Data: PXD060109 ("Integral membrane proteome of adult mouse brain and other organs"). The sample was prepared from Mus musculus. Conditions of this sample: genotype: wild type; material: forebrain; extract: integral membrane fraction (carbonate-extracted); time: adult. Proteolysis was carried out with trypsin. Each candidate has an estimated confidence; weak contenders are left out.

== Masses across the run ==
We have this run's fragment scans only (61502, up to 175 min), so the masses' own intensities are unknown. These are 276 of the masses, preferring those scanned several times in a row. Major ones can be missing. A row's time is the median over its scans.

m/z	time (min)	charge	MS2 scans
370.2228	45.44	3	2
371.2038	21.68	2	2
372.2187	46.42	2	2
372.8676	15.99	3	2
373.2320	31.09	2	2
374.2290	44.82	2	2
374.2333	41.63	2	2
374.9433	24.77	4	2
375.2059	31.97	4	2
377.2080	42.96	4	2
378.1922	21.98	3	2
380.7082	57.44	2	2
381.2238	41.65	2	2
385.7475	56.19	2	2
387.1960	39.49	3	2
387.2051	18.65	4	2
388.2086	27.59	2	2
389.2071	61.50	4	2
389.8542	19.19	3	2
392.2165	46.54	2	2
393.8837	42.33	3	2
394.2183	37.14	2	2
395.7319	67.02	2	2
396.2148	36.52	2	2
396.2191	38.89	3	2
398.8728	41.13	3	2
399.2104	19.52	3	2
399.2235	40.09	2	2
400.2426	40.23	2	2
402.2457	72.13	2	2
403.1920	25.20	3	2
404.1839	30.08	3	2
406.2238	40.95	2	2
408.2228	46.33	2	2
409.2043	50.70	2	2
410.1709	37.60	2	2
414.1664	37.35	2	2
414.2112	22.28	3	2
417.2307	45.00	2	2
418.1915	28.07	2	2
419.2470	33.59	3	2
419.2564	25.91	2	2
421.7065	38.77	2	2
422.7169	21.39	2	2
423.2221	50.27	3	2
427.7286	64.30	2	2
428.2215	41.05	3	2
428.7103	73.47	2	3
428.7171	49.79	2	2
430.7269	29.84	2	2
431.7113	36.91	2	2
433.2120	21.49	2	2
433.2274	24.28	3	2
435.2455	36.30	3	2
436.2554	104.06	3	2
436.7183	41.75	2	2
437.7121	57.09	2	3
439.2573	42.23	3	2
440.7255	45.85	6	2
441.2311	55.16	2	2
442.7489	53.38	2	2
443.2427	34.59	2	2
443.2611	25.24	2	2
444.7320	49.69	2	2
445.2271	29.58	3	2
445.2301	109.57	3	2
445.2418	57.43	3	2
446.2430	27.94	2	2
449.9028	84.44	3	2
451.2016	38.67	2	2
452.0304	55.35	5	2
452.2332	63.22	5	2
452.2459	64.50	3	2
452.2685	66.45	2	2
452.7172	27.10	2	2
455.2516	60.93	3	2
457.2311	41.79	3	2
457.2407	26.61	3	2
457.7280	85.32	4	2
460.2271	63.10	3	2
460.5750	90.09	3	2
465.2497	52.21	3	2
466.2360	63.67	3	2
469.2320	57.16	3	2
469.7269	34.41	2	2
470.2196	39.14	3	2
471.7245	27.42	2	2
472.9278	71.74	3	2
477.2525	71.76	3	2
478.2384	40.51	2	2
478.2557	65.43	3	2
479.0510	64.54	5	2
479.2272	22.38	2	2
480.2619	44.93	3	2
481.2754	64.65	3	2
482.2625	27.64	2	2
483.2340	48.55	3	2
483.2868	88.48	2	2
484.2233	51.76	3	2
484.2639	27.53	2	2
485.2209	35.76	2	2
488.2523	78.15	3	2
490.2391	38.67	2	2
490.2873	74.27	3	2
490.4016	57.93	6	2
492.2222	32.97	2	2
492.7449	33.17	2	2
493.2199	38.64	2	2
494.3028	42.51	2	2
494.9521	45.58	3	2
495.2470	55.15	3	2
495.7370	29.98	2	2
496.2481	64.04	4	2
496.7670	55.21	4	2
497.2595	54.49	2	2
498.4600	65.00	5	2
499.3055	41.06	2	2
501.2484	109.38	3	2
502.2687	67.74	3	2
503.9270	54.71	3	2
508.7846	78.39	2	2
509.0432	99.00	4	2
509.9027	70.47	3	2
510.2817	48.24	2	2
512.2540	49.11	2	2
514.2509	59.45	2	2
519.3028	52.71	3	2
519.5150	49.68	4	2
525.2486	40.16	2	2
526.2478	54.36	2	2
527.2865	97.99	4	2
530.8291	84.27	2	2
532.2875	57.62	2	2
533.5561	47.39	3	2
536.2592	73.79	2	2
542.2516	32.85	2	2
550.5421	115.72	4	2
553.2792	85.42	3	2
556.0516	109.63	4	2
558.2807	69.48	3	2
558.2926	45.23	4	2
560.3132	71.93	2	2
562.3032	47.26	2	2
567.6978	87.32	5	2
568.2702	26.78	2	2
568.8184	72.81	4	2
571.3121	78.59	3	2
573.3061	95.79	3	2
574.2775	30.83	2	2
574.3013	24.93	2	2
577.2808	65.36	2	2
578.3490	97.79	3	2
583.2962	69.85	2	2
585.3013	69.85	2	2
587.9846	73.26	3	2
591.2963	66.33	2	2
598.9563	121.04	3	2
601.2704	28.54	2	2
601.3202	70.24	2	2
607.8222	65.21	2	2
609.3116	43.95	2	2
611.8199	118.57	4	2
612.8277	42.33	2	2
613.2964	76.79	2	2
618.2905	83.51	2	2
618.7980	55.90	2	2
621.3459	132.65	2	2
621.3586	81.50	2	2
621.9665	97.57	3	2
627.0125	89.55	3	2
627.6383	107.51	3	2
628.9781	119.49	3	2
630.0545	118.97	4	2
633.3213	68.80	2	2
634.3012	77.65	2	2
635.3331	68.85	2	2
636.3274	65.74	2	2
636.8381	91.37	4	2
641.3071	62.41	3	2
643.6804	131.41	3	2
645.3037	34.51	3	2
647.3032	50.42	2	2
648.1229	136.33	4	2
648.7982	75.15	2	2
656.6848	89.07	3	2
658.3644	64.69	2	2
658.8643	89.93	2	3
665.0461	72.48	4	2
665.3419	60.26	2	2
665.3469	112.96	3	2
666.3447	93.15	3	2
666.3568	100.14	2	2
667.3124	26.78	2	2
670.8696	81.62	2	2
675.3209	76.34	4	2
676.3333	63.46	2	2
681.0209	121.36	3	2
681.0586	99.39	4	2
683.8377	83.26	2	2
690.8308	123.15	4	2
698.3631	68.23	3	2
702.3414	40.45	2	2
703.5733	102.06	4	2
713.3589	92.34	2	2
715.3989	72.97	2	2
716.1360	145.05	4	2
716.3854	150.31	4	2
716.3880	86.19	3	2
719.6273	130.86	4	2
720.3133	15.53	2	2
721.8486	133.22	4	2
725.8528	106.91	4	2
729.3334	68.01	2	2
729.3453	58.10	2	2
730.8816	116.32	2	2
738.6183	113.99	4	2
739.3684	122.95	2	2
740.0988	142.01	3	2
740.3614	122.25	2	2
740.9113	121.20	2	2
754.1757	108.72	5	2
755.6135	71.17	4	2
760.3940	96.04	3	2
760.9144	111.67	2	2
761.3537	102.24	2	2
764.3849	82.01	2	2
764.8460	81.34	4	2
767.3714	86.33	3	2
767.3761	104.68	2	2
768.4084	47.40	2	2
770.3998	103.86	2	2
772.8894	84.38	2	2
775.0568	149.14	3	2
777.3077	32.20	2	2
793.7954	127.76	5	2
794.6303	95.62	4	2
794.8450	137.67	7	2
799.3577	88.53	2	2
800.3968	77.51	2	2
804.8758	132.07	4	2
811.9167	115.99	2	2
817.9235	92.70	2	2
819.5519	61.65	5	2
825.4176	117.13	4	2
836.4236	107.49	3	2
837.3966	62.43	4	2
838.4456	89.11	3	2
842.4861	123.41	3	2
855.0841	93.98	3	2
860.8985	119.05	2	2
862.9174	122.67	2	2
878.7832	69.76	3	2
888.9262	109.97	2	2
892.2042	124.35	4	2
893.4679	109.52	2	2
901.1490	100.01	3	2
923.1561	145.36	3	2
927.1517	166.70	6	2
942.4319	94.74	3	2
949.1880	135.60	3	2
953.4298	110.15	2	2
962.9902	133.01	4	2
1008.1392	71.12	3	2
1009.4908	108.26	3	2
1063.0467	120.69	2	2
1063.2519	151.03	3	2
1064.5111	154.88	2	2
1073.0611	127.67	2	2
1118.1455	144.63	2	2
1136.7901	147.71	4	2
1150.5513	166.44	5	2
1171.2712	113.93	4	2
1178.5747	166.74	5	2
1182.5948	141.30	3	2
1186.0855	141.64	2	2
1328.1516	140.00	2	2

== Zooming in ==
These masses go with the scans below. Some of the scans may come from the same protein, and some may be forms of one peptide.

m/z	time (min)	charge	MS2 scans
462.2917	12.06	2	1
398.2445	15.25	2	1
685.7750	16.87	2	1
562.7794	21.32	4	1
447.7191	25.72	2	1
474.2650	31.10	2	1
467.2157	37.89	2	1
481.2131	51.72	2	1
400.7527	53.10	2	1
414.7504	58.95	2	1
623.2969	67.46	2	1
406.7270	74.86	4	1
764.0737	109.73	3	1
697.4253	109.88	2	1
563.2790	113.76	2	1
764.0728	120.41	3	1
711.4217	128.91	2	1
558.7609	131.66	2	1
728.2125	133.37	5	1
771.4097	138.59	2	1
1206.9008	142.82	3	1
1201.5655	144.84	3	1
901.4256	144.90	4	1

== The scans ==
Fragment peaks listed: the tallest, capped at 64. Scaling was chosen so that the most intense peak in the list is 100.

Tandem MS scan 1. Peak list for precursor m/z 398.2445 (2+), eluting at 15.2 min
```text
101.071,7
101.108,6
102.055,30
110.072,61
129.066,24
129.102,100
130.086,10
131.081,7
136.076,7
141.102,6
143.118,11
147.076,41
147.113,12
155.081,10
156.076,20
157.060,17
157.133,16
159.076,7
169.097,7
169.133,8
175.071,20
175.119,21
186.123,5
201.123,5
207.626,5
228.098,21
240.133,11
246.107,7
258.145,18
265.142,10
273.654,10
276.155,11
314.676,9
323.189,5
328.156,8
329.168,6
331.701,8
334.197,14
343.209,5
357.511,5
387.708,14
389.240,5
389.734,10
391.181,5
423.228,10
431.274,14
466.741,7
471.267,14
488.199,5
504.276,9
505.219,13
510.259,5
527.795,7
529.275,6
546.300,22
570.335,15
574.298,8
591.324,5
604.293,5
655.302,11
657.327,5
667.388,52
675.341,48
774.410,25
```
Ion assignments:
175.12: y1 +R
343.21: y3 +AP
471.27: y4 +Q
570.34: y5 +V
667.39: y6 +P
334.20: y6^2
101.11: a1
389.24: parent-18^2
389.73: parent-17^2
101.07: imm. Q
Top hit: KPVQAPR, probability 90%
From: Solute carrier family 12 member 5 (Slc12a5, Q91V14)

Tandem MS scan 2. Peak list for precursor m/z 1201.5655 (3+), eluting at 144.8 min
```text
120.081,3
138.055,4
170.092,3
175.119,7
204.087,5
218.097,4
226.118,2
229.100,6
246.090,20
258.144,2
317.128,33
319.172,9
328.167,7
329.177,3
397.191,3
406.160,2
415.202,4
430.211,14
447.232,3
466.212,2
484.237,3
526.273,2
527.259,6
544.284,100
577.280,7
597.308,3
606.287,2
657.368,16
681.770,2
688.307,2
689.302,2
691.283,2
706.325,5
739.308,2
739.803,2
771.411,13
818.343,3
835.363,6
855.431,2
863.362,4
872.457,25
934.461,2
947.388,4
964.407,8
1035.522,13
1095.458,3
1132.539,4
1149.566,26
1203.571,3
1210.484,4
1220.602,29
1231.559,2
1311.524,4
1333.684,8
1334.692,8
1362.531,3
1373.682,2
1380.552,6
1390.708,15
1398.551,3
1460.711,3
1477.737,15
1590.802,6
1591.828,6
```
Ion assignments:
175.12: y1 +R
319.17: y3 +GS
447.23: y4 +Q
544.28: y5 +P
657.37: y6 +L
771.41: y7 +N
872.46: y8 +T
1035.52: y9 +Y
1149.57: y10 +N
1220.60: y11 +A
1333.68: y12 +L
1390.71: y13 +G
1477.74: y14 +S
246.09: b2 +NM
317.13: b3 +A
430.21: b4 +L
577.28: b5 +F
706.33: b6 +E
835.36: b7 +E
964.41: b8 +E
1095.46: b9 +M
1210.48: b10 +D
1311.52: b11 +T
1398.55: b12 +S
526.27: y5-18
527.26: y5-17
855.43: y8-17
1132.54: y10-17
1203.57: y11-17
1373.68: y13-17
1460.71: y14-17
688.31: b6-18
689.30: b6-17
818.34: b7-17
947.39: b8-17
1380.55: b12-18
218.10: a2
226.12: int(PQ)
229.10: int(PM)
258.14: int(LSG)
328.17: int(PMV)
406.16: int(FEE)
415.20: int(SPMV)
120.08: imm. F
1334.69: y12 iso1
Top hit: NMALFEEEMDTSPMVSSLLSGLANYTNLPQGSR, probability 99%
From: Solute carrier family 12 member 5 (Slc12a5, Q91V14)

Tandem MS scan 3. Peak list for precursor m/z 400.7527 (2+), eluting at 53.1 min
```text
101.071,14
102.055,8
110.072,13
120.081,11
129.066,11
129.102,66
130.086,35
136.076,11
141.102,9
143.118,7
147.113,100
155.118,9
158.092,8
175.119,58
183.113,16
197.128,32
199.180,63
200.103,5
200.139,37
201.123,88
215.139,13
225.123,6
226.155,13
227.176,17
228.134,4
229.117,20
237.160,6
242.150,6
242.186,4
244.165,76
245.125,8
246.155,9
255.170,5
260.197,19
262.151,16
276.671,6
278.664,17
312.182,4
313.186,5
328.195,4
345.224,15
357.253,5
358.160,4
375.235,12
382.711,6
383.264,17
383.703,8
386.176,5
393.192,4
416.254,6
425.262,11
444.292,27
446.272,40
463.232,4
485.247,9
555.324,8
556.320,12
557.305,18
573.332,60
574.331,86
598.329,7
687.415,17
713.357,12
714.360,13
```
Ion assignments:
175.12: y1 +R
262.15: y2 +S
375.24: y3 +I
446.27: y4 +A
574.33: y5 +Q
687.42: y6 +L
227.18: b2 +LL
158.09: y1-17
245.13: y2-17
556.32: y5-18
557.31: y5-17
278.66: y5-18^2
199.18: a2
313.19: int(LQA)
101.07: imm. Q
Top hit: LLQAISR, probability 98%
From: Solute carrier family 12 member 5 (Slc12a5, Q91V14) (or a close relative)

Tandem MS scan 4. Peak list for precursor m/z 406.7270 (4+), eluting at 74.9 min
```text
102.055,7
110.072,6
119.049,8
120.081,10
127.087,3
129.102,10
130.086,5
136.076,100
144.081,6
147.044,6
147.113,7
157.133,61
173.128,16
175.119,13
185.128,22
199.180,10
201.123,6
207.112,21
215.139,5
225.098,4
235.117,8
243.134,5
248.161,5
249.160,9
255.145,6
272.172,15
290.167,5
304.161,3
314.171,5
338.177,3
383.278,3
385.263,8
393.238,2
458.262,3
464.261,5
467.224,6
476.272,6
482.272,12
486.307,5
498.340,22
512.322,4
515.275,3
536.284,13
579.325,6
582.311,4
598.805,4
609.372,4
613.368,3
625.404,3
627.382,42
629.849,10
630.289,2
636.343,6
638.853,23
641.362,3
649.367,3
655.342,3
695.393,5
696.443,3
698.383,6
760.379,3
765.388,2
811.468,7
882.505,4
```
Ion assignments:
147.11: y1 +K
248.16: y2 +T
482.27: y4 +PH
579.33: y5 +P
290.17: y5^2
636.34: y6 +G
765.39: y7 +E
582.31: y10^2 +RLE
638.85: y11^2 +L
695.39: y12^2 +L
129.10: y1-18
130.09: y1-17
464.26: y4-18
629.85: y11-18^2
207.11: a2
383.28: int(LLR)
512.32: int(LRLE)
102.06: imm. E
110.07: imm. H
136.08: imm. Y
Top hit: YALLRLEEGPPHTK, probability 99%
From: Solute carrier family 12 member 5 (Slc12a5, Q91V14) (or a close relative)

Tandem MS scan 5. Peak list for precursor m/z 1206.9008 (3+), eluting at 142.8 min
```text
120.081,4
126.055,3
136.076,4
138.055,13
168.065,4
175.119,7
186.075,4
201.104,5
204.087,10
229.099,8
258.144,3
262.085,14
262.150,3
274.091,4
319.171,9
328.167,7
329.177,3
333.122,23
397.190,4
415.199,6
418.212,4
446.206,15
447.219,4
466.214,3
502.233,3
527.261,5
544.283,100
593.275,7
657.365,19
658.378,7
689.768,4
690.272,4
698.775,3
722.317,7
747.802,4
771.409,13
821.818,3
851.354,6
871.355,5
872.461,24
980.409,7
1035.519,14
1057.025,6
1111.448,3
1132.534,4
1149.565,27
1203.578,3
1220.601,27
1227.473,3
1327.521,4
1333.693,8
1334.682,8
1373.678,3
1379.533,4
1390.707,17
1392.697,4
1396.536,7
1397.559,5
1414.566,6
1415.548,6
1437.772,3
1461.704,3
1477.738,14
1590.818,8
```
Against scan 2, this peptide measures about 16.01 Da heavier. Recurring here: scan 2's y7, y8, y9, y10, y11, y12, y13 and y14. Moved by the same mass: that scan's b4 to 446.21, b5 to 593.28, b6 to 722.32, b7 to 851.35, b8 to 980.41.
Ion assignments:
175.12: y1 +R
262.15: y2 +S
319.17: y3 +G
544.28: y5 +PQ
657.37: y6 +L
771.41: y7 +N
872.46: y8 +T
1035.52: y9 +Y
1149.57: y10 +N
1220.60: y11 +A
1333.69: y12 +L
1390.71: y13 +G
1477.74: y14 +S
1590.82: y15 +L
262.09: b2 +NM(ox)
333.12: b3 +A
446.21: b4 +L
593.28: b5 +F
722.32: b6 +E
851.35: b7 +E
980.41: b8 +E
1111.45: b9 +M
1327.52: b11 +DT
1414.57: b12 +S
527.26: y5-17
1132.53: y10-17
1203.58: y11-17
1373.68: y13-17
1396.54: b12-18
418.21: a4
201.10: int(PM-28)
229.10: int(PM)
258.14: int(LSG)
328.17: int(PMV)
415.20: int(SPMV)
502.23: int(PMVSS)
120.08: imm. F
136.08: imm. Y
Top hit: NM(ox)ALFEEEMDTSPMVSSLLSGLANYTNLPQGSR, probability 99%
From: Solute carrier family 12 member 5 (Slc12a5, Q91V14)

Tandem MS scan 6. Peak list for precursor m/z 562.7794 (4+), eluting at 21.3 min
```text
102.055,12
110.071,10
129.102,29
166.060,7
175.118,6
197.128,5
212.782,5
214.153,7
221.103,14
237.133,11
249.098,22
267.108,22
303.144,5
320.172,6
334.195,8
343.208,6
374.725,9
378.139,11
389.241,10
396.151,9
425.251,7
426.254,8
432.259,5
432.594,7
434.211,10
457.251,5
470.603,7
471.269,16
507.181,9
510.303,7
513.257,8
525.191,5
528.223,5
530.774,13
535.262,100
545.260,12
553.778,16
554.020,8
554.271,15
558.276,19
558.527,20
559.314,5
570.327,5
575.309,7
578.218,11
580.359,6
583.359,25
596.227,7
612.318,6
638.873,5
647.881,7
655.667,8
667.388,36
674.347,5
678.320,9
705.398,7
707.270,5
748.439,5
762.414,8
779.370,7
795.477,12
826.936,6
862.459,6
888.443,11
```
Against scan 1, the neutral mass is about 1452.61 Da heavier. Recurring here: that scan's y1, y3, y4, y5, y6 and y6^2.
Ion assignments:
175.12: y1 +R
343.21: y3 +AP
471.27: y4 +Q
570.33: y5 +V
667.39: y6 +P
334.20: y6^2
795.48: y7 +K
583.36: y11^2
389.24: y11^3
647.88: y12^2 +E
432.26: y12^3
705.40: y13^2 +N(deam)
470.60: y13^3
762.41: y14^2 +N
826.94: y15^2 +E
862.46: y16^2 +A
575.31: y16^3
267.11: b2 +EH
396.15: b3 +E
525.19: b4 +E
596.23: b5 +A
638.87: y12-18^2
249.10: b2-18
378.14: b3-18
507.18: b4-18
578.22: b5-18
707.27: b6-18
102.06: a1
558.28: parent-18^4
558.53: parent-17^4
197.13: int(PV)
110.07: imm. H
432.59: y12^3 iso1
Top hit: EHEEAENN(deam)EGGKKKPVQAPR, probability 90%; alternatively EHEEAEN(deam)NEGGKKKPVQAPR, probability 10%
The fragments leave the site open.
From: Solute carrier family 12 member 5 (Slc12a5, Q91V14)

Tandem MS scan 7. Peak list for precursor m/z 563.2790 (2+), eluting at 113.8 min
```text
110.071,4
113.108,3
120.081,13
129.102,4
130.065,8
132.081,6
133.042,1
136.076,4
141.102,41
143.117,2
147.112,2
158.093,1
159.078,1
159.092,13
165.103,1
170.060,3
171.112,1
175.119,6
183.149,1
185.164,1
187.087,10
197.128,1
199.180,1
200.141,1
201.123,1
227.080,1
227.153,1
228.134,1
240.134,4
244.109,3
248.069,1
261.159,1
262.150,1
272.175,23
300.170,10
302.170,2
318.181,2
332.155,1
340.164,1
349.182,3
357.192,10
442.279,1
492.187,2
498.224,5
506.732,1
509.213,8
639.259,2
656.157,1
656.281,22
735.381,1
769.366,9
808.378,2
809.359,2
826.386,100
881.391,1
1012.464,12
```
Ion assignments:
175.12: y1 +R
262.15: y2 +S
349.18: y3 +S
509.21: y4 +C(cam)
656.28: y5 +F
769.37: y6 +L
826.39: y7 +G
1012.46: y8 +W
506.73: y8^2
300.17: b2 +LW
357.19: b3 +G
158.09: y1-17
332.16: y3-17
492.19: y4-17
639.26: y5-17
808.38: y7-18
809.36: y7-17
498.22: y8-17^2
272.18: a2
143.12: int(GL-28)
171.11: int(GL)
244.11: int(WG)
248.07: int(C(cam)S)
261.16: int(LF)
318.18: int(GLF)
120.08: imm. F
133.04: imm. C(cam)
159.09: imm. W
Top hit: LWGLFC(cam)SSR, probability 99%
From: Solute carrier family 12 member 5 (Slc12a5, Q91V14)

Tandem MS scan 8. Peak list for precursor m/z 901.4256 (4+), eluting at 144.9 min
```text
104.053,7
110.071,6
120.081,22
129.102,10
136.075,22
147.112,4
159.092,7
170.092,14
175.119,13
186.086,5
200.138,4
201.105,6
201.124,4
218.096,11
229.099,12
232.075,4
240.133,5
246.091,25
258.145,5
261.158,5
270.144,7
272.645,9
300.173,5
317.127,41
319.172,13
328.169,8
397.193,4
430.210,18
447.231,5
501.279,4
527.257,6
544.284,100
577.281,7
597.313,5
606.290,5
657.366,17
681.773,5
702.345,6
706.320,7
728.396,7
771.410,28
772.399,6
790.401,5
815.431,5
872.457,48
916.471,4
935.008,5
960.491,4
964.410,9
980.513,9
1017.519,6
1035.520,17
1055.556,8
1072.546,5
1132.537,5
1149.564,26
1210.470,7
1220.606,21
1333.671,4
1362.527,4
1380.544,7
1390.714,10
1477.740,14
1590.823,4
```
Same neutral mass as scan 2, at another charge and at about the same time. Recurring here: scan 2's y6, y7, y8, y9, y10, y11, y13 and y14.
Ion assignments:
175.12: y1 +R
319.17: y3 +GS
447.23: y4 +Q
544.28: y5 +P
272.65: y5^2
657.37: y6 +L
771.41: y7 +N
872.46: y8 +T
1035.52: y9 +Y
1149.56: y10 +N
1220.61: y11 +A
1390.71: y13 +GL
1477.74: y14 +S
1590.82: y15 +L
246.09: b2 +NM
317.13: b3 +A
430.21: b4 +L
577.28: b5 +F
706.32: b6 +E
964.41: b8 +EE
1210.47: b10 +MD
527.26: y5-17
1017.52: y9-18
1132.54: y10-17
980.51: y19-17^2
1380.54: b12-18
218.10: a2
186.09: int(AN)
201.11: int(PM-28)
201.12: int(SL)
229.10: int(PM)
240.13: int(LSG-18)
258.15: int(LSG)
261.16: int(LF)
328.17: int(PMV)
104.05: imm. M
120.08: imm. F
136.08: imm. Y
Top hit: NMALFEEEMDTSPMVSSLLSGLANYTNLPQGSR, probability 99%
From: Solute carrier family 12 member 5 (Slc12a5, Q91V14)

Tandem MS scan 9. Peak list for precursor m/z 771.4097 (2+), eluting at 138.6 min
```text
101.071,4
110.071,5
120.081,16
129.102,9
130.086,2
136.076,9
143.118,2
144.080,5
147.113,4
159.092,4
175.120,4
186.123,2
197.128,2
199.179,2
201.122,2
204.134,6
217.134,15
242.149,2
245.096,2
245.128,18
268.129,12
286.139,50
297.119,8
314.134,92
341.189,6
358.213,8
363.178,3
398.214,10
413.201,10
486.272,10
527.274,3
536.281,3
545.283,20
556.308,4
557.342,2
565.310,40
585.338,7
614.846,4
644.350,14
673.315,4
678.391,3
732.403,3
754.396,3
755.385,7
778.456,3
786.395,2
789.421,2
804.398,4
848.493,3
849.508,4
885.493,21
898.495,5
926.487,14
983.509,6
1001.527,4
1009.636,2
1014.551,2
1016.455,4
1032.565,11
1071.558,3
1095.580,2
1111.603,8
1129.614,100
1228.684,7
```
Ion assignments:
147.11: y1 +K
204.13: y2 +G
341.19: y3 +H
398.21: y4 +G
545.28: y5 +F
644.35: y6 +V
885.49: y8 +LQ
1032.57: y9 +F
1129.61: y10 +P
565.31: y10^2
1228.68: y11 +V
614.85: y11^2
314.13: b3 +(fo)-DGI
413.20: b4 +V
129.10: y1-18
130.09: y1-17
186.12: y2-18
755.39: y7-17
286.14: a3
197.13: int(VP)
217.13: int(PF-28)
242.15: int(LQ)
245.13: int(PF)
358.21: int(PFL)
486.27: int(PFLQ)
585.34: int(PFLQV)
732.40: int(PFLQVF)
101.07: imm. Q
110.07: imm. H
120.08: imm. F
Top hit: (fo)-DGIVPFLQVFGHGK, probability 85%
From: Solute carrier family 12 member 5 (Slc12a5, Q91V14)

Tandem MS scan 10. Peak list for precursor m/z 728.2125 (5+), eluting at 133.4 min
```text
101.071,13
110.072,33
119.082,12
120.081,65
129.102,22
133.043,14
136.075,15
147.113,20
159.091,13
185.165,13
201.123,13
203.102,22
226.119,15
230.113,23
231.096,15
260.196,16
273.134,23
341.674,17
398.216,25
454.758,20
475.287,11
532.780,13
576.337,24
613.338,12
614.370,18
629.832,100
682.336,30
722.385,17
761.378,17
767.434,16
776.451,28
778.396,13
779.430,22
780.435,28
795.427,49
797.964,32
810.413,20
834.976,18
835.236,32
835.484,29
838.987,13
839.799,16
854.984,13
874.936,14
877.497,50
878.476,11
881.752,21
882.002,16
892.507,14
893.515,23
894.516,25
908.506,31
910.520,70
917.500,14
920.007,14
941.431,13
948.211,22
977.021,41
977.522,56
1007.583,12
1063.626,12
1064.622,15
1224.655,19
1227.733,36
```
Ion assignments:
147.11: y1 +K
260.20: y2 +L
475.29: y4 +SQ
576.34: y5 +T
776.45: y7 +SL
1227.73: y11
614.37: y11^2
838.99: y15^2
839.80: y22^3
877.50: y23^3 +L
910.52: y24^3 +V
948.21: y25^3 +L
682.34: b5
341.67: b5^2
795.43: b6 +L
398.22: b6^2
908.51: b7 +L
454.76: b7^2
1007.58: b8 +V
129.10: y1-18
778.40: b6-17
273.13: a2
767.43: a6
201.12: int(LS)
226.12: int(PQ)
101.07: imm. Q
110.07: imm. H
159.09: imm. W
Top hit: NWRPQLLVLVRVDQDQNVVHPQLLSLTSQLK, probability 90%
From: Solute carrier family 12 member 5 (Slc12a5, Q91V14)

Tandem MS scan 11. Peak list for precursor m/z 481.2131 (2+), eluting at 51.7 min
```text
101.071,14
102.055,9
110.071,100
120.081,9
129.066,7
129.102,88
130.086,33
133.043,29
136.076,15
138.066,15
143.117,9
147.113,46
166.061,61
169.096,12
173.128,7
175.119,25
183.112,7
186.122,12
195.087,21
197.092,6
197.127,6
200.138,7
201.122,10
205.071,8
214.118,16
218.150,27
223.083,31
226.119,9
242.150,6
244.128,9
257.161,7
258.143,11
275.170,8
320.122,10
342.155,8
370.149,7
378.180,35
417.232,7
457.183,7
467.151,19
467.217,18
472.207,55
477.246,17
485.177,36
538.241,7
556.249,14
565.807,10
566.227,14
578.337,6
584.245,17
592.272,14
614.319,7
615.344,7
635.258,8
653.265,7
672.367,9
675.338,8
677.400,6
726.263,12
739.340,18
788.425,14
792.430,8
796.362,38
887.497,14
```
Ion assignments:
147.11: y1 +K
218.15: y2 +A
378.18: y3 +C(cam)
477.25: y4 +V
592.27: y5 +D
739.34: y6 +F
796.36: y7 +G
166.06: b1 +(fo)-H
223.08: b2 +G
370.15: b3 +F
485.18: b4 +D
584.25: b5 +V
129.10: y1-18
130.09: y1-17
200.14: y2-18
201.12: y2-17
205.07: b2-18
566.23: b5-18
726.26: b6-18
138.07: a1
195.09: a2
342.16: a3
457.18: a4
556.25: a5
472.21: parent-18^2
320.12: int(GFD)
110.07: imm. H
120.08: imm. F
133.04: imm. C(cam)
Top hit: (fo)-HGFDVC(cam)AK, probability 90%
From: Solute carrier family 12 member 5 (Slc12a5, Q91V14)

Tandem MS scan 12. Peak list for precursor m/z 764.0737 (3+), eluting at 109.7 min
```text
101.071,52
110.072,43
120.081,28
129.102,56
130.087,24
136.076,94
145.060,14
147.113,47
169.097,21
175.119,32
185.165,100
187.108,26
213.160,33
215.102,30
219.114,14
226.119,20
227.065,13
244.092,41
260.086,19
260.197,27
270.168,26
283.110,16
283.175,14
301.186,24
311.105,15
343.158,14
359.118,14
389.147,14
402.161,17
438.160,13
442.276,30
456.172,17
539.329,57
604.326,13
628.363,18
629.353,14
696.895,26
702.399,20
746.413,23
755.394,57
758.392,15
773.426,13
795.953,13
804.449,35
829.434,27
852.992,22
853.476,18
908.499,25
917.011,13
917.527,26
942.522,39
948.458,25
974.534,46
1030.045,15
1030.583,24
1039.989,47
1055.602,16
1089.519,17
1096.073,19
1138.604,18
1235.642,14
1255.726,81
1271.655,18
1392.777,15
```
Ion assignments:
147.11: y1 +K
260.20: y2 +L
604.33: y5 +TS(fo)Q
804.45: y7 +SL
917.53: y8 +L
1255.73: y11 +PQL
628.36: y11^2
1392.78: y12 +H
696.90: y12^2
795.95: y14^2 +VV
852.99: y15^2 +N
917.01: y16^2 +Q
974.53: y17^2 +D
1096.07: y19^2 +DQ
215.10: b2 +VD
343.16: b3 +Q
129.10: y1-18
130.09: y1-17
908.50: y16-17^2
1030.05: y18-17^2
187.11: a2
758.39: parent-17^3
359.12: int(DQD)
101.07: imm. Q
110.07: imm. H
Top hit: VDQDQNVVHPQLLSLTS(fo)QLK, probability 60%; alternatively VDQDQNVVHPQLLSLT(fo)SQLK, probability 25%
The fragments leave the site open.
From: Solute carrier family 12 member 5 (Slc12a5, Q91V14)

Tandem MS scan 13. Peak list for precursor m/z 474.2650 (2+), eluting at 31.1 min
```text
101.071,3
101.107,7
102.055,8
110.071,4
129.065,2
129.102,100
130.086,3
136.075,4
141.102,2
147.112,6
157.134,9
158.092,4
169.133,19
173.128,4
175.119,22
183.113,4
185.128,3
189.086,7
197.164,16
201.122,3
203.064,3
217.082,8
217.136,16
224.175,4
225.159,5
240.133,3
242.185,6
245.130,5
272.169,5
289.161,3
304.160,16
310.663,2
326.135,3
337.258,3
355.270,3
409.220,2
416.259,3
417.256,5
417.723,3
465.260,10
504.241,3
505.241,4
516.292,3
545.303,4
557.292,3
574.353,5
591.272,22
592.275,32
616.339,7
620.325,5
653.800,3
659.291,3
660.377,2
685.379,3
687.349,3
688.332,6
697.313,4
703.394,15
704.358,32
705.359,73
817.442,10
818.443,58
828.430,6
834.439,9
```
Ion assignments:
147.11: y1 +K
574.35: y5
703.39: y6 +E
834.44: y7 +M
417.72: y7^2
245.13: b2 +LM
129.10: y1-18
130.09: y1-17
685.38: y6-18
217.14: a2
465.26: parent-18^2
101.11: imm. K
102.06: imm. E
Top hit: LMEAEKVK, probability 90%
From: Solute carrier family 12 member 5 (Slc12a5, Q91V14) (or a close relative)
Apparently also in the isolation window: KLLSAEER/2 at m/z 473.27, with y1 175.12, b2 242.19, y2 304.16, b3 355.27, y4 504.24, y5 591.27, y6 704.36, y7 817.44

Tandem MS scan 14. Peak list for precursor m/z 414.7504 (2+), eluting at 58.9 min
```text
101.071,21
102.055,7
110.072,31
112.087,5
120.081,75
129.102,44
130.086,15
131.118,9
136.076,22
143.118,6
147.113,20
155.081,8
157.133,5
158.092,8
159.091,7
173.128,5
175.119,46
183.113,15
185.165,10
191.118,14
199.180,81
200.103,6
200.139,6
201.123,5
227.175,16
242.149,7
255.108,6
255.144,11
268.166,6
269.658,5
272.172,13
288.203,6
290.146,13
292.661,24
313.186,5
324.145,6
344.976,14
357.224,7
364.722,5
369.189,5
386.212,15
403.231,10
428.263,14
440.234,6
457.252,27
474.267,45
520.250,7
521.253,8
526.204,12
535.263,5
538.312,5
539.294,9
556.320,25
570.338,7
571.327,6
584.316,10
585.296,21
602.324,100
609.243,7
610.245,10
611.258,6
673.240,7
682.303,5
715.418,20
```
Relative to scan 3, the neutral mass is about 28.00 Da heavier. Shared peaks include scan 3's b2 and y1. Moved by the same mass: scan 3's y2 to 290.15, y3 to 403.23, y4 to 474.27, y5 to 602.32.
Ion assignments:
175.12: y1 +R
290.15: y2 +S(fo)
403.23: y3 +I
474.27: y4 +A
602.32: y5 +Q
227.18: b2 +LL
158.09: y1-17
584.32: y5-18
585.30: y5-17
292.66: y5-18^2
199.18: a2
313.19: int(LQA)
101.07: imm. Q
112.09: imm. R-17
Top hit: LLQAIS(fo)R, probability 85%
From: Solute carrier family 12 member 5 (Slc12a5, Q91V14) (or a close relative)

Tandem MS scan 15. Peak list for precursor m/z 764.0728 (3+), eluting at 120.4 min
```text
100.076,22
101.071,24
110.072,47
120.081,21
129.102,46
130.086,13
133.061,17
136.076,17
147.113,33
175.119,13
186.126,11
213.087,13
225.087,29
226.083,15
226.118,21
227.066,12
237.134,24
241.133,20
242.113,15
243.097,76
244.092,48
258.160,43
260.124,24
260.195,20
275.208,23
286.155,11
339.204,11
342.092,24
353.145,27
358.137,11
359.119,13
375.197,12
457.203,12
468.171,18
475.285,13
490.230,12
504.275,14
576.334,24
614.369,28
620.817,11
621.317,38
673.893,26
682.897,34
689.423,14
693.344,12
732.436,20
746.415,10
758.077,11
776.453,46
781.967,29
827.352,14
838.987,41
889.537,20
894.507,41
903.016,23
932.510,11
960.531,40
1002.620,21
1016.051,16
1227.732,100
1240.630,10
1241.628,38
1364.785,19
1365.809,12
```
Compared with scan 10, the neutral mass is about 1346.83 Da lighter. Shared peaks include scan 10's y1, y2, y4, y5, y7, y11, y11^2 and y15^2.
Ion assignments:
147.11: y1 +K
260.20: y2 +L
475.29: y4 +SQ
576.33: y5 +T
689.42: y6 +L
776.45: y7 +S
889.54: y8 +L
1002.62: y9 +L
1227.73: y11 +PQ
614.37: y11^2
1364.79: y12 +H
682.90: y12^2
732.44: y13^2 +V
781.97: y14^2 +V
838.99: y15^2 +N
903.02: y16^2 +Q
960.53: y17^2 +D
243.10: b2 +(fo)-VD
827.35: b7
129.10: y1-18
130.09: y1-17
673.89: y12-18^2
894.51: y16-17^2
1016.05: y18-17^2
225.09: b2-18
353.15: b3-18
468.17: b4-18
100.08: a1
758.08: parent-18^3
226.12: int(PQ)
237.13: int(VH)
244.09: int(DQ)
339.20: int(PQL)
358.14: int(DQN)
359.12: int(DQD)
457.20: int(DQNV)
101.07: imm. Q
110.07: imm. H
Top hit: (fo)-VDQDQNVVHPQLLSLTSQLK, probability 60%
From: Solute carrier family 12 member 5 (Slc12a5, Q91V14), if the peptide is right

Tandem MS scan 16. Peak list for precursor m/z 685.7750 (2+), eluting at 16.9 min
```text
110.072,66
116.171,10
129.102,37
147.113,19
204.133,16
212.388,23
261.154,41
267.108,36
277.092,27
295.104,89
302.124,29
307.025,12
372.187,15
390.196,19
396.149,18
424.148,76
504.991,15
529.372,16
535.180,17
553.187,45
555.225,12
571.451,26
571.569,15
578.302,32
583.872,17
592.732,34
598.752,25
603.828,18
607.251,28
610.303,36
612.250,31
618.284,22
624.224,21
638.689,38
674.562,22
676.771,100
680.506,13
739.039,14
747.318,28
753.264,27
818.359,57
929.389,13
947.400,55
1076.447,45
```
Ion assignments:
147.11: y1 +K
204.13: y2 +G
261.15: y3 +G
390.20: y4 +E
618.28: y6 +NN
747.32: y7 +E
818.36: y8 +A
947.40: y9 +E
1076.45: y10 +E
607.25: y11^2 +H
295.10: b2 +(fo)-EH
424.15: b3 +E
553.19: b4 +E
624.22: b5 +A
753.26: b6 +E
129.10: y1-18
372.19: y4-18
929.39: y9-18
598.75: y11-17^2
277.09: b2-18
535.18: b4-18
267.11: a2
396.15: a3
676.77: parent-18^2
110.07: imm. H
Top hit: (fo)-EHEEAENNEGGK, probability 90%
From: Solute carrier family 12 member 5 (Slc12a5, Q91V14)

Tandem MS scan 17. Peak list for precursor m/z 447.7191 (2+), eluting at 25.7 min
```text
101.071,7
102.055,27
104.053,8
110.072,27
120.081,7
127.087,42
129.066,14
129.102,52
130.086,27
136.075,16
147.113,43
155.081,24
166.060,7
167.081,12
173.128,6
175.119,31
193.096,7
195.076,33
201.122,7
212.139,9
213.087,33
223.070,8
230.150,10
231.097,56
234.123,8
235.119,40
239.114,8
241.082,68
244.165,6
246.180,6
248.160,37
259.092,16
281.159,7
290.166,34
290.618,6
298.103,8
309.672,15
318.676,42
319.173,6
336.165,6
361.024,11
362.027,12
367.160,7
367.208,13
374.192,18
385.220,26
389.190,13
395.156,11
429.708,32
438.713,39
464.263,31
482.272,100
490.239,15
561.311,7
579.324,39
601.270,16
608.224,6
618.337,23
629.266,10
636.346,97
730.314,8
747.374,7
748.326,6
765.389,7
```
Relative to scan 4, this peptide measures about 729.46 Da lighter. Recurring here: that scan's y1, y2, y4, y5, y5^2, y6 and y7.
Ion assignments:
147.11: y1 +K
248.16: y2 +T
385.22: y3 +H
482.27: y4 +P
579.32: y5 +P
290.17: y5^2
636.35: y6 +G
318.68: y6^2
765.39: y7 +E
259.09: b2 +EE
748.33: b7
129.10: y1-18
130.09: y1-17
230.15: y2-18
367.21: y3-18
464.26: y4-18
561.31: y5-18
281.16: y5-18^2
618.34: y6-18
309.67: y6-18^2
747.37: y7-18
374.19: y7-18^2
241.08: b2-18
298.10: b3-18
395.16: b4-18
629.27: b6-18
730.31: b7-18
102.06: a1
231.10: a2
438.71: parent-18^2
127.09: int(GP-28)
155.08: int(GP)
235.12: int(PH)
239.11: int(HT)
336.17: int(PHT)
389.19: int(GPPH)
110.07: imm. H
Top hit: EEGPPHTK, probability 99%
From: Solute carrier family 12 member 5 (Slc12a5, Q91V14) (or a close relative)

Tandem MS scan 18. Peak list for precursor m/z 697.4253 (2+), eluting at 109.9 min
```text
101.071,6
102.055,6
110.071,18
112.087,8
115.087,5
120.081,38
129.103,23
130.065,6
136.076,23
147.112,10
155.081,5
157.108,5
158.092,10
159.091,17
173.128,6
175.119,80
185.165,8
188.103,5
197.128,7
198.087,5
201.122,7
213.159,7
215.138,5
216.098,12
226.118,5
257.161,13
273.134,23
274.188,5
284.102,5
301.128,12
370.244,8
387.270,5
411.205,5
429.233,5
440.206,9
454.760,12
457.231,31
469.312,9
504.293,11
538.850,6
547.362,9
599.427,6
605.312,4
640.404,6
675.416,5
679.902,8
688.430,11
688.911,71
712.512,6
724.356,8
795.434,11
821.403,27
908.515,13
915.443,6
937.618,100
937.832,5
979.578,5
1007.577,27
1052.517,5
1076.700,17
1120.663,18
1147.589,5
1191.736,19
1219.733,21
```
Relative to scan 10, this peptide measures about 2243.19 Da lighter. Recurring here: that scan's b6, b7, b7^2 and b8.
Ion assignments:
175.12: y1 +R
274.19: y2 +V
387.27: y3 +L
599.43: y5 +LV
712.51: y6 +L
937.62: y8 +PQ
469.31: y8^2
547.36: y9^2 +R
640.40: y10^2 +W
301.13: b2 +NW
457.23: b3 +R
795.43: b6 +PQL
908.52: b7 +L
454.76: b7^2
1007.58: b8 +V
504.29: b8^2
1120.66: b9 +L
1219.73: b10 +V
157.11: y1-18
158.09: y1-17
257.16: y2-17
370.24: y3-17
1076.70: y9-17
538.85: y9-17^2
284.10: b2-17
440.21: b3-17
273.13: a2
429.23: a3
979.58: a8
1191.74: a10
688.91: parent-17^2
185.17: int(LV-28)
213.16: int(LV)
226.12: int(PQ)
101.07: imm. Q
112.09: imm. R-17
159.09: imm. W
Top hit: NWRPQLLVLVR, probability 99%
From: Solute carrier family 12 member 5 (Slc12a5, Q91V14)

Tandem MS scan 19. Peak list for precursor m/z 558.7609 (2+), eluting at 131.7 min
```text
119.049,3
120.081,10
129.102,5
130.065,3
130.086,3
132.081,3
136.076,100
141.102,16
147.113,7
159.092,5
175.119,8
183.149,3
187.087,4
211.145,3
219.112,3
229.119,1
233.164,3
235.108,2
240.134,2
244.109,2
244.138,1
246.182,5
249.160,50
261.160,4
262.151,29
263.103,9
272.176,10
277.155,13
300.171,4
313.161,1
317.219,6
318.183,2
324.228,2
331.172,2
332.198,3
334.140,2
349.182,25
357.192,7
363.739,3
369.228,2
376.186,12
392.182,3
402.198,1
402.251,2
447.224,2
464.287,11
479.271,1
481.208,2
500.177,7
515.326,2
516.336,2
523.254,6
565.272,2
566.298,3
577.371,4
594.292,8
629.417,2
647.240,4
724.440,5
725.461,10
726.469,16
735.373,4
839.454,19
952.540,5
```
Relative to scan 7, this peptide measures about 9.04 Da lighter. Recurring here: scan 7's b2, b3, y1, y2 and y3. Shifted by that mass: scan 7's y4 to 500.18, y5 to 647.24.
Ion assignments:
175.12: y1 +R
262.15: y2 +S
349.18: y3 +S
500.18: y4 +C(triox)
647.24: y5 +F
300.17: b2 +LW
357.19: b3 +G
244.14: y2-18
331.17: y3-18
272.18: a2
318.18: int(GLF)
120.08: imm. F
159.09: imm. W
Top hit: LWGLFC(triox)SSR, probability 90%
From: Solute carrier family 12 member 5 (Slc12a5, Q91V14)

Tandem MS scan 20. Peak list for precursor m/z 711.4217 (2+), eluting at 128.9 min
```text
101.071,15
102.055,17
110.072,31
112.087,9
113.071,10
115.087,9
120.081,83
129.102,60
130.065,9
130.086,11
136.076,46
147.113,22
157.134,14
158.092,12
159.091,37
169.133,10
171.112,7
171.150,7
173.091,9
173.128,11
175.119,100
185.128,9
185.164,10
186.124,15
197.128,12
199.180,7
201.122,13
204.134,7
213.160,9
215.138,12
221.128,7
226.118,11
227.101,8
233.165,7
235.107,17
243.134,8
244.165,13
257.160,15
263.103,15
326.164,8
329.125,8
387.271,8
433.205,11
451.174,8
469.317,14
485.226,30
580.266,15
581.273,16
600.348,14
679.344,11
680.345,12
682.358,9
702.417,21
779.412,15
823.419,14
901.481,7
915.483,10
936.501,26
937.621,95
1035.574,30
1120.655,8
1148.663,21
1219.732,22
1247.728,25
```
Compared with scan 18, this peptide measures about 27.99 Da heavier. Shared peaks include scan 18's y1, y3, y8 and y8^2. Shifted by that mass: that scan's b2 to 329.13, b3 to 485.23, b6 to 823.42, b7 to 936.50, b8 to 1035.57.
Ion assignments:
175.12: y1 +R
387.27: y3 +LV
937.62: y8
469.32: y8^2
329.13: b2 +(fo)-NW
485.23: b3 +R
823.42: b6 +PQL
936.50: b7 +L
1035.57: b8 +V
1148.66: b9 +L
1247.73: b10 +V
158.09: y1-17
257.16: y2-17
1219.73: a10
702.42: parent-18^2
101.07: imm. Q
112.09: imm. R-17
159.09: imm. W
Top hit: (fo)-NWRPQLLVLVR, probability 65%
From: Solute carrier family 12 member 5 (Slc12a5, Q91V14), if the peptide is right

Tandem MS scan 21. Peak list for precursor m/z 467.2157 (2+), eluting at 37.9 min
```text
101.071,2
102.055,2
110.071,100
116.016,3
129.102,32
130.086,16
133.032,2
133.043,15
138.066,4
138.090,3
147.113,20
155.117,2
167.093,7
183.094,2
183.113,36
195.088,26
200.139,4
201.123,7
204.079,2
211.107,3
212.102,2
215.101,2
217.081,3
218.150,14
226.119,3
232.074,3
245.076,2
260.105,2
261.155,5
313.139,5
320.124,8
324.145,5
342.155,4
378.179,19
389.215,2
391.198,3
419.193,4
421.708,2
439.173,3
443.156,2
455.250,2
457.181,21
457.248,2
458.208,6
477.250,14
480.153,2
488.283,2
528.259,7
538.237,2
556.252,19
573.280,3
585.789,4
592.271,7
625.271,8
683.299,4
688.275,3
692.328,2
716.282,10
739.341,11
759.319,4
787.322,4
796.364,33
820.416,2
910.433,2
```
Relative to scan 11, this peptide measures about 27.99 Da lighter. Shared peaks include scan 11's y1, y2, y3, y4, y5, y6 and y7. Moved by the same mass: that scan's b2 to 195.09, b3 to 342.16, b4 to 457.18, b5 to 556.25.
Ion assignments:
147.11: y1 +K
218.15: y2 +A
378.18: y3 +C(cam)
477.25: y4 +V
592.27: y5 +D
739.34: y6 +F
796.36: y7 +G
195.09: b2 +HG
342.16: b3 +F
457.18: b4 +D
556.25: b5 +V
716.28: b6 +C(cam)
787.32: b7 +A
129.10: y1-18
130.09: y1-17
200.14: y2-18
201.12: y2-17
324.15: b3-18
439.17: b4-18
538.24: b5-18
167.09: a2
528.26: a5
759.32: a7
458.21: parent-18^2
204.08: int(C(cam)A-28)
215.10: int(DV)
232.07: int(C(cam)A)
260.11: int(VC(cam))
320.12: int(GFD)
419.19: int(GFDV)
110.07: imm. H
133.04: imm. C(cam)
Top hit: HGFDVC(cam)AK, probability 99%
From: Solute carrier family 12 member 5 (Slc12a5, Q91V14)

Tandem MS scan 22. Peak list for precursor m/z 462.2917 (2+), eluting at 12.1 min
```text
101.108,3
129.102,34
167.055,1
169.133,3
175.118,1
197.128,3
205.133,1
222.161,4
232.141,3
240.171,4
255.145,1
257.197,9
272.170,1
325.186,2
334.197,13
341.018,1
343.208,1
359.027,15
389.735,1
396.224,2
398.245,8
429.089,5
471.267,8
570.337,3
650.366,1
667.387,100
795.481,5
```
Against scan 1, this peptide measures about 128.09 Da heavier. Shared peaks include that scan's y1, y3, y4, y5, y6 and y6^2.
Ion assignments:
175.12: y1 +R
272.17: y2 +P
343.21: y3 +A
471.27: y4 +Q
570.34: y5 +V
667.39: y6 +P
334.20: y6^2
795.48: y7 +K
398.25: y7^2
257.20: b2 +KK
255.15: y2-17
650.37: y6-17
389.74: y7-17^2
240.17: b2-17
101.11: a1
169.13: int(PV-28)
197.13: int(PV)
325.19: int(PVQ)
396.22: int(PVQA)
Top hit: KKPVQAPR, probability 99%
From: Solute carrier family 12 member 5 (Slc12a5, Q91V14)

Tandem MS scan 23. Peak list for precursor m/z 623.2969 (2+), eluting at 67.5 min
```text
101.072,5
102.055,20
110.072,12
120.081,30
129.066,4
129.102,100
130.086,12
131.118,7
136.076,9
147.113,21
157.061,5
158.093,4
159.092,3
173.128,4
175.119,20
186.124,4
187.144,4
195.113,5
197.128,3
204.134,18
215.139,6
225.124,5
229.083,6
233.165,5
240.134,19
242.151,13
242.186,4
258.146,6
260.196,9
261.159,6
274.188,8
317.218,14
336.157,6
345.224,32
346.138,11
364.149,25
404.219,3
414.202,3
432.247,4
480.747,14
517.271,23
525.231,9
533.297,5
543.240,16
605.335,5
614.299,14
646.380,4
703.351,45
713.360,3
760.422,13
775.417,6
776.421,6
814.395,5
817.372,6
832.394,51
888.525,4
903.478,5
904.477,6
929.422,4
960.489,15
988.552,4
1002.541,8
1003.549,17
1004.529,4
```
Ion assignments:
175.12: y1 +R
345.22: y3 +GI
517.27: y5 +GD
703.35: y6 +W
832.39: y7 +E
960.49: y8 +K
480.75: y8^2
157.06: b2 +(fo)-GA
414.20: b4 +EK
543.24: b5 +E
158.09: y1-17
525.23: b5-18
129.07: a2
102.06: imm. E
159.09: imm. W
Top hit: (fo)-GAEKEWGDGIR, probability 85%
From: Solute carrier family 12 member 5 (Slc12a5, Q91V14) (or a close relative)

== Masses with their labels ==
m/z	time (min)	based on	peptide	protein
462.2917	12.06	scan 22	KKPVQAPR	Slc12a5
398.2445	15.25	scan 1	KPVQAPR	Slc12a5
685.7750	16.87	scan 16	(fo)-EHEEAENNEGGK	Slc12a5
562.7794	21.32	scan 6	EHEEAENN(deam)EGGKKKPVQAPR (site uncertain)	Slc12a5
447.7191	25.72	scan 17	EEGPPHTK	Slc12a5 (or a close relative)
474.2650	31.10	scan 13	LMEAEKVK	Slc12a5 (or a close relative)
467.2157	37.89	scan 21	HGFDVC(cam)AK	Slc12a5
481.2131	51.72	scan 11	(fo)-HGFDVC(cam)AK	Slc12a5
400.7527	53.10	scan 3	LLQAISR	Slc12a5 (or a close relative)
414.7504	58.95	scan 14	LLQAIS(fo)R	Slc12a5 (or a close relative)
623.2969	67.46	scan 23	(fo)-GAEKEWGDGIR	Slc12a5 (or a close relative)
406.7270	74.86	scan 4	YALLRLEEGPPHTK	Slc12a5 (or a close relative)
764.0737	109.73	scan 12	VDQDQNVVHPQLLSLTS(fo)QLK (site uncertain)	Slc12a5
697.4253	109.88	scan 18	NWRPQLLVLVR	Slc12a5
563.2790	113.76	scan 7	LWGLFC(cam)SSR	Slc12a5
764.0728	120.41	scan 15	(fo)-VDQDQNVVHPQLLSLTSQLK (uncertain)	Slc12a5, if the peptide is right
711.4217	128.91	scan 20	(fo)-NWRPQLLVLVR (uncertain)	Slc12a5, if the peptide is right
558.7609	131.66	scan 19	LWGLFC(triox)SSR	Slc12a5
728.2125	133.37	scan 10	NWRPQLLVLVRVDQDQNVVHPQLLSLTSQLK	Slc12a5
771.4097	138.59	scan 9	(fo)-DGIVPFLQVFGHGK	Slc12a5
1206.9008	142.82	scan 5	NM(ox)ALFEEEMDTSPMVSSLLSGLANYTNLPQGSR	Slc12a5
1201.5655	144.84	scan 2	NMALFEEEMDTSPMVSSLLSGLANYTNLPQGSR	Slc12a5
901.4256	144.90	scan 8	NMALFEEEMDTSPMVSSLLSGLANYTNLPQGSR	Slc12a5

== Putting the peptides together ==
- Scans 1, 2, 3, 4, 5, 6, 7, 8, 9, 10, 11, 12, 13, 14, 16, 17, 18, 19, 21, 22 and 23: 16 peptides of Solute carrier family 12 member 5 (Slc12a5, Q91V14). These scans cover residues 67-119, 320-327, 340-348, 532-552, 659-669, 678-722 and 755-762 of its 1138 residues. 5 of the peptides could also come from a close relative. Scans 15 and 20 may belong here too.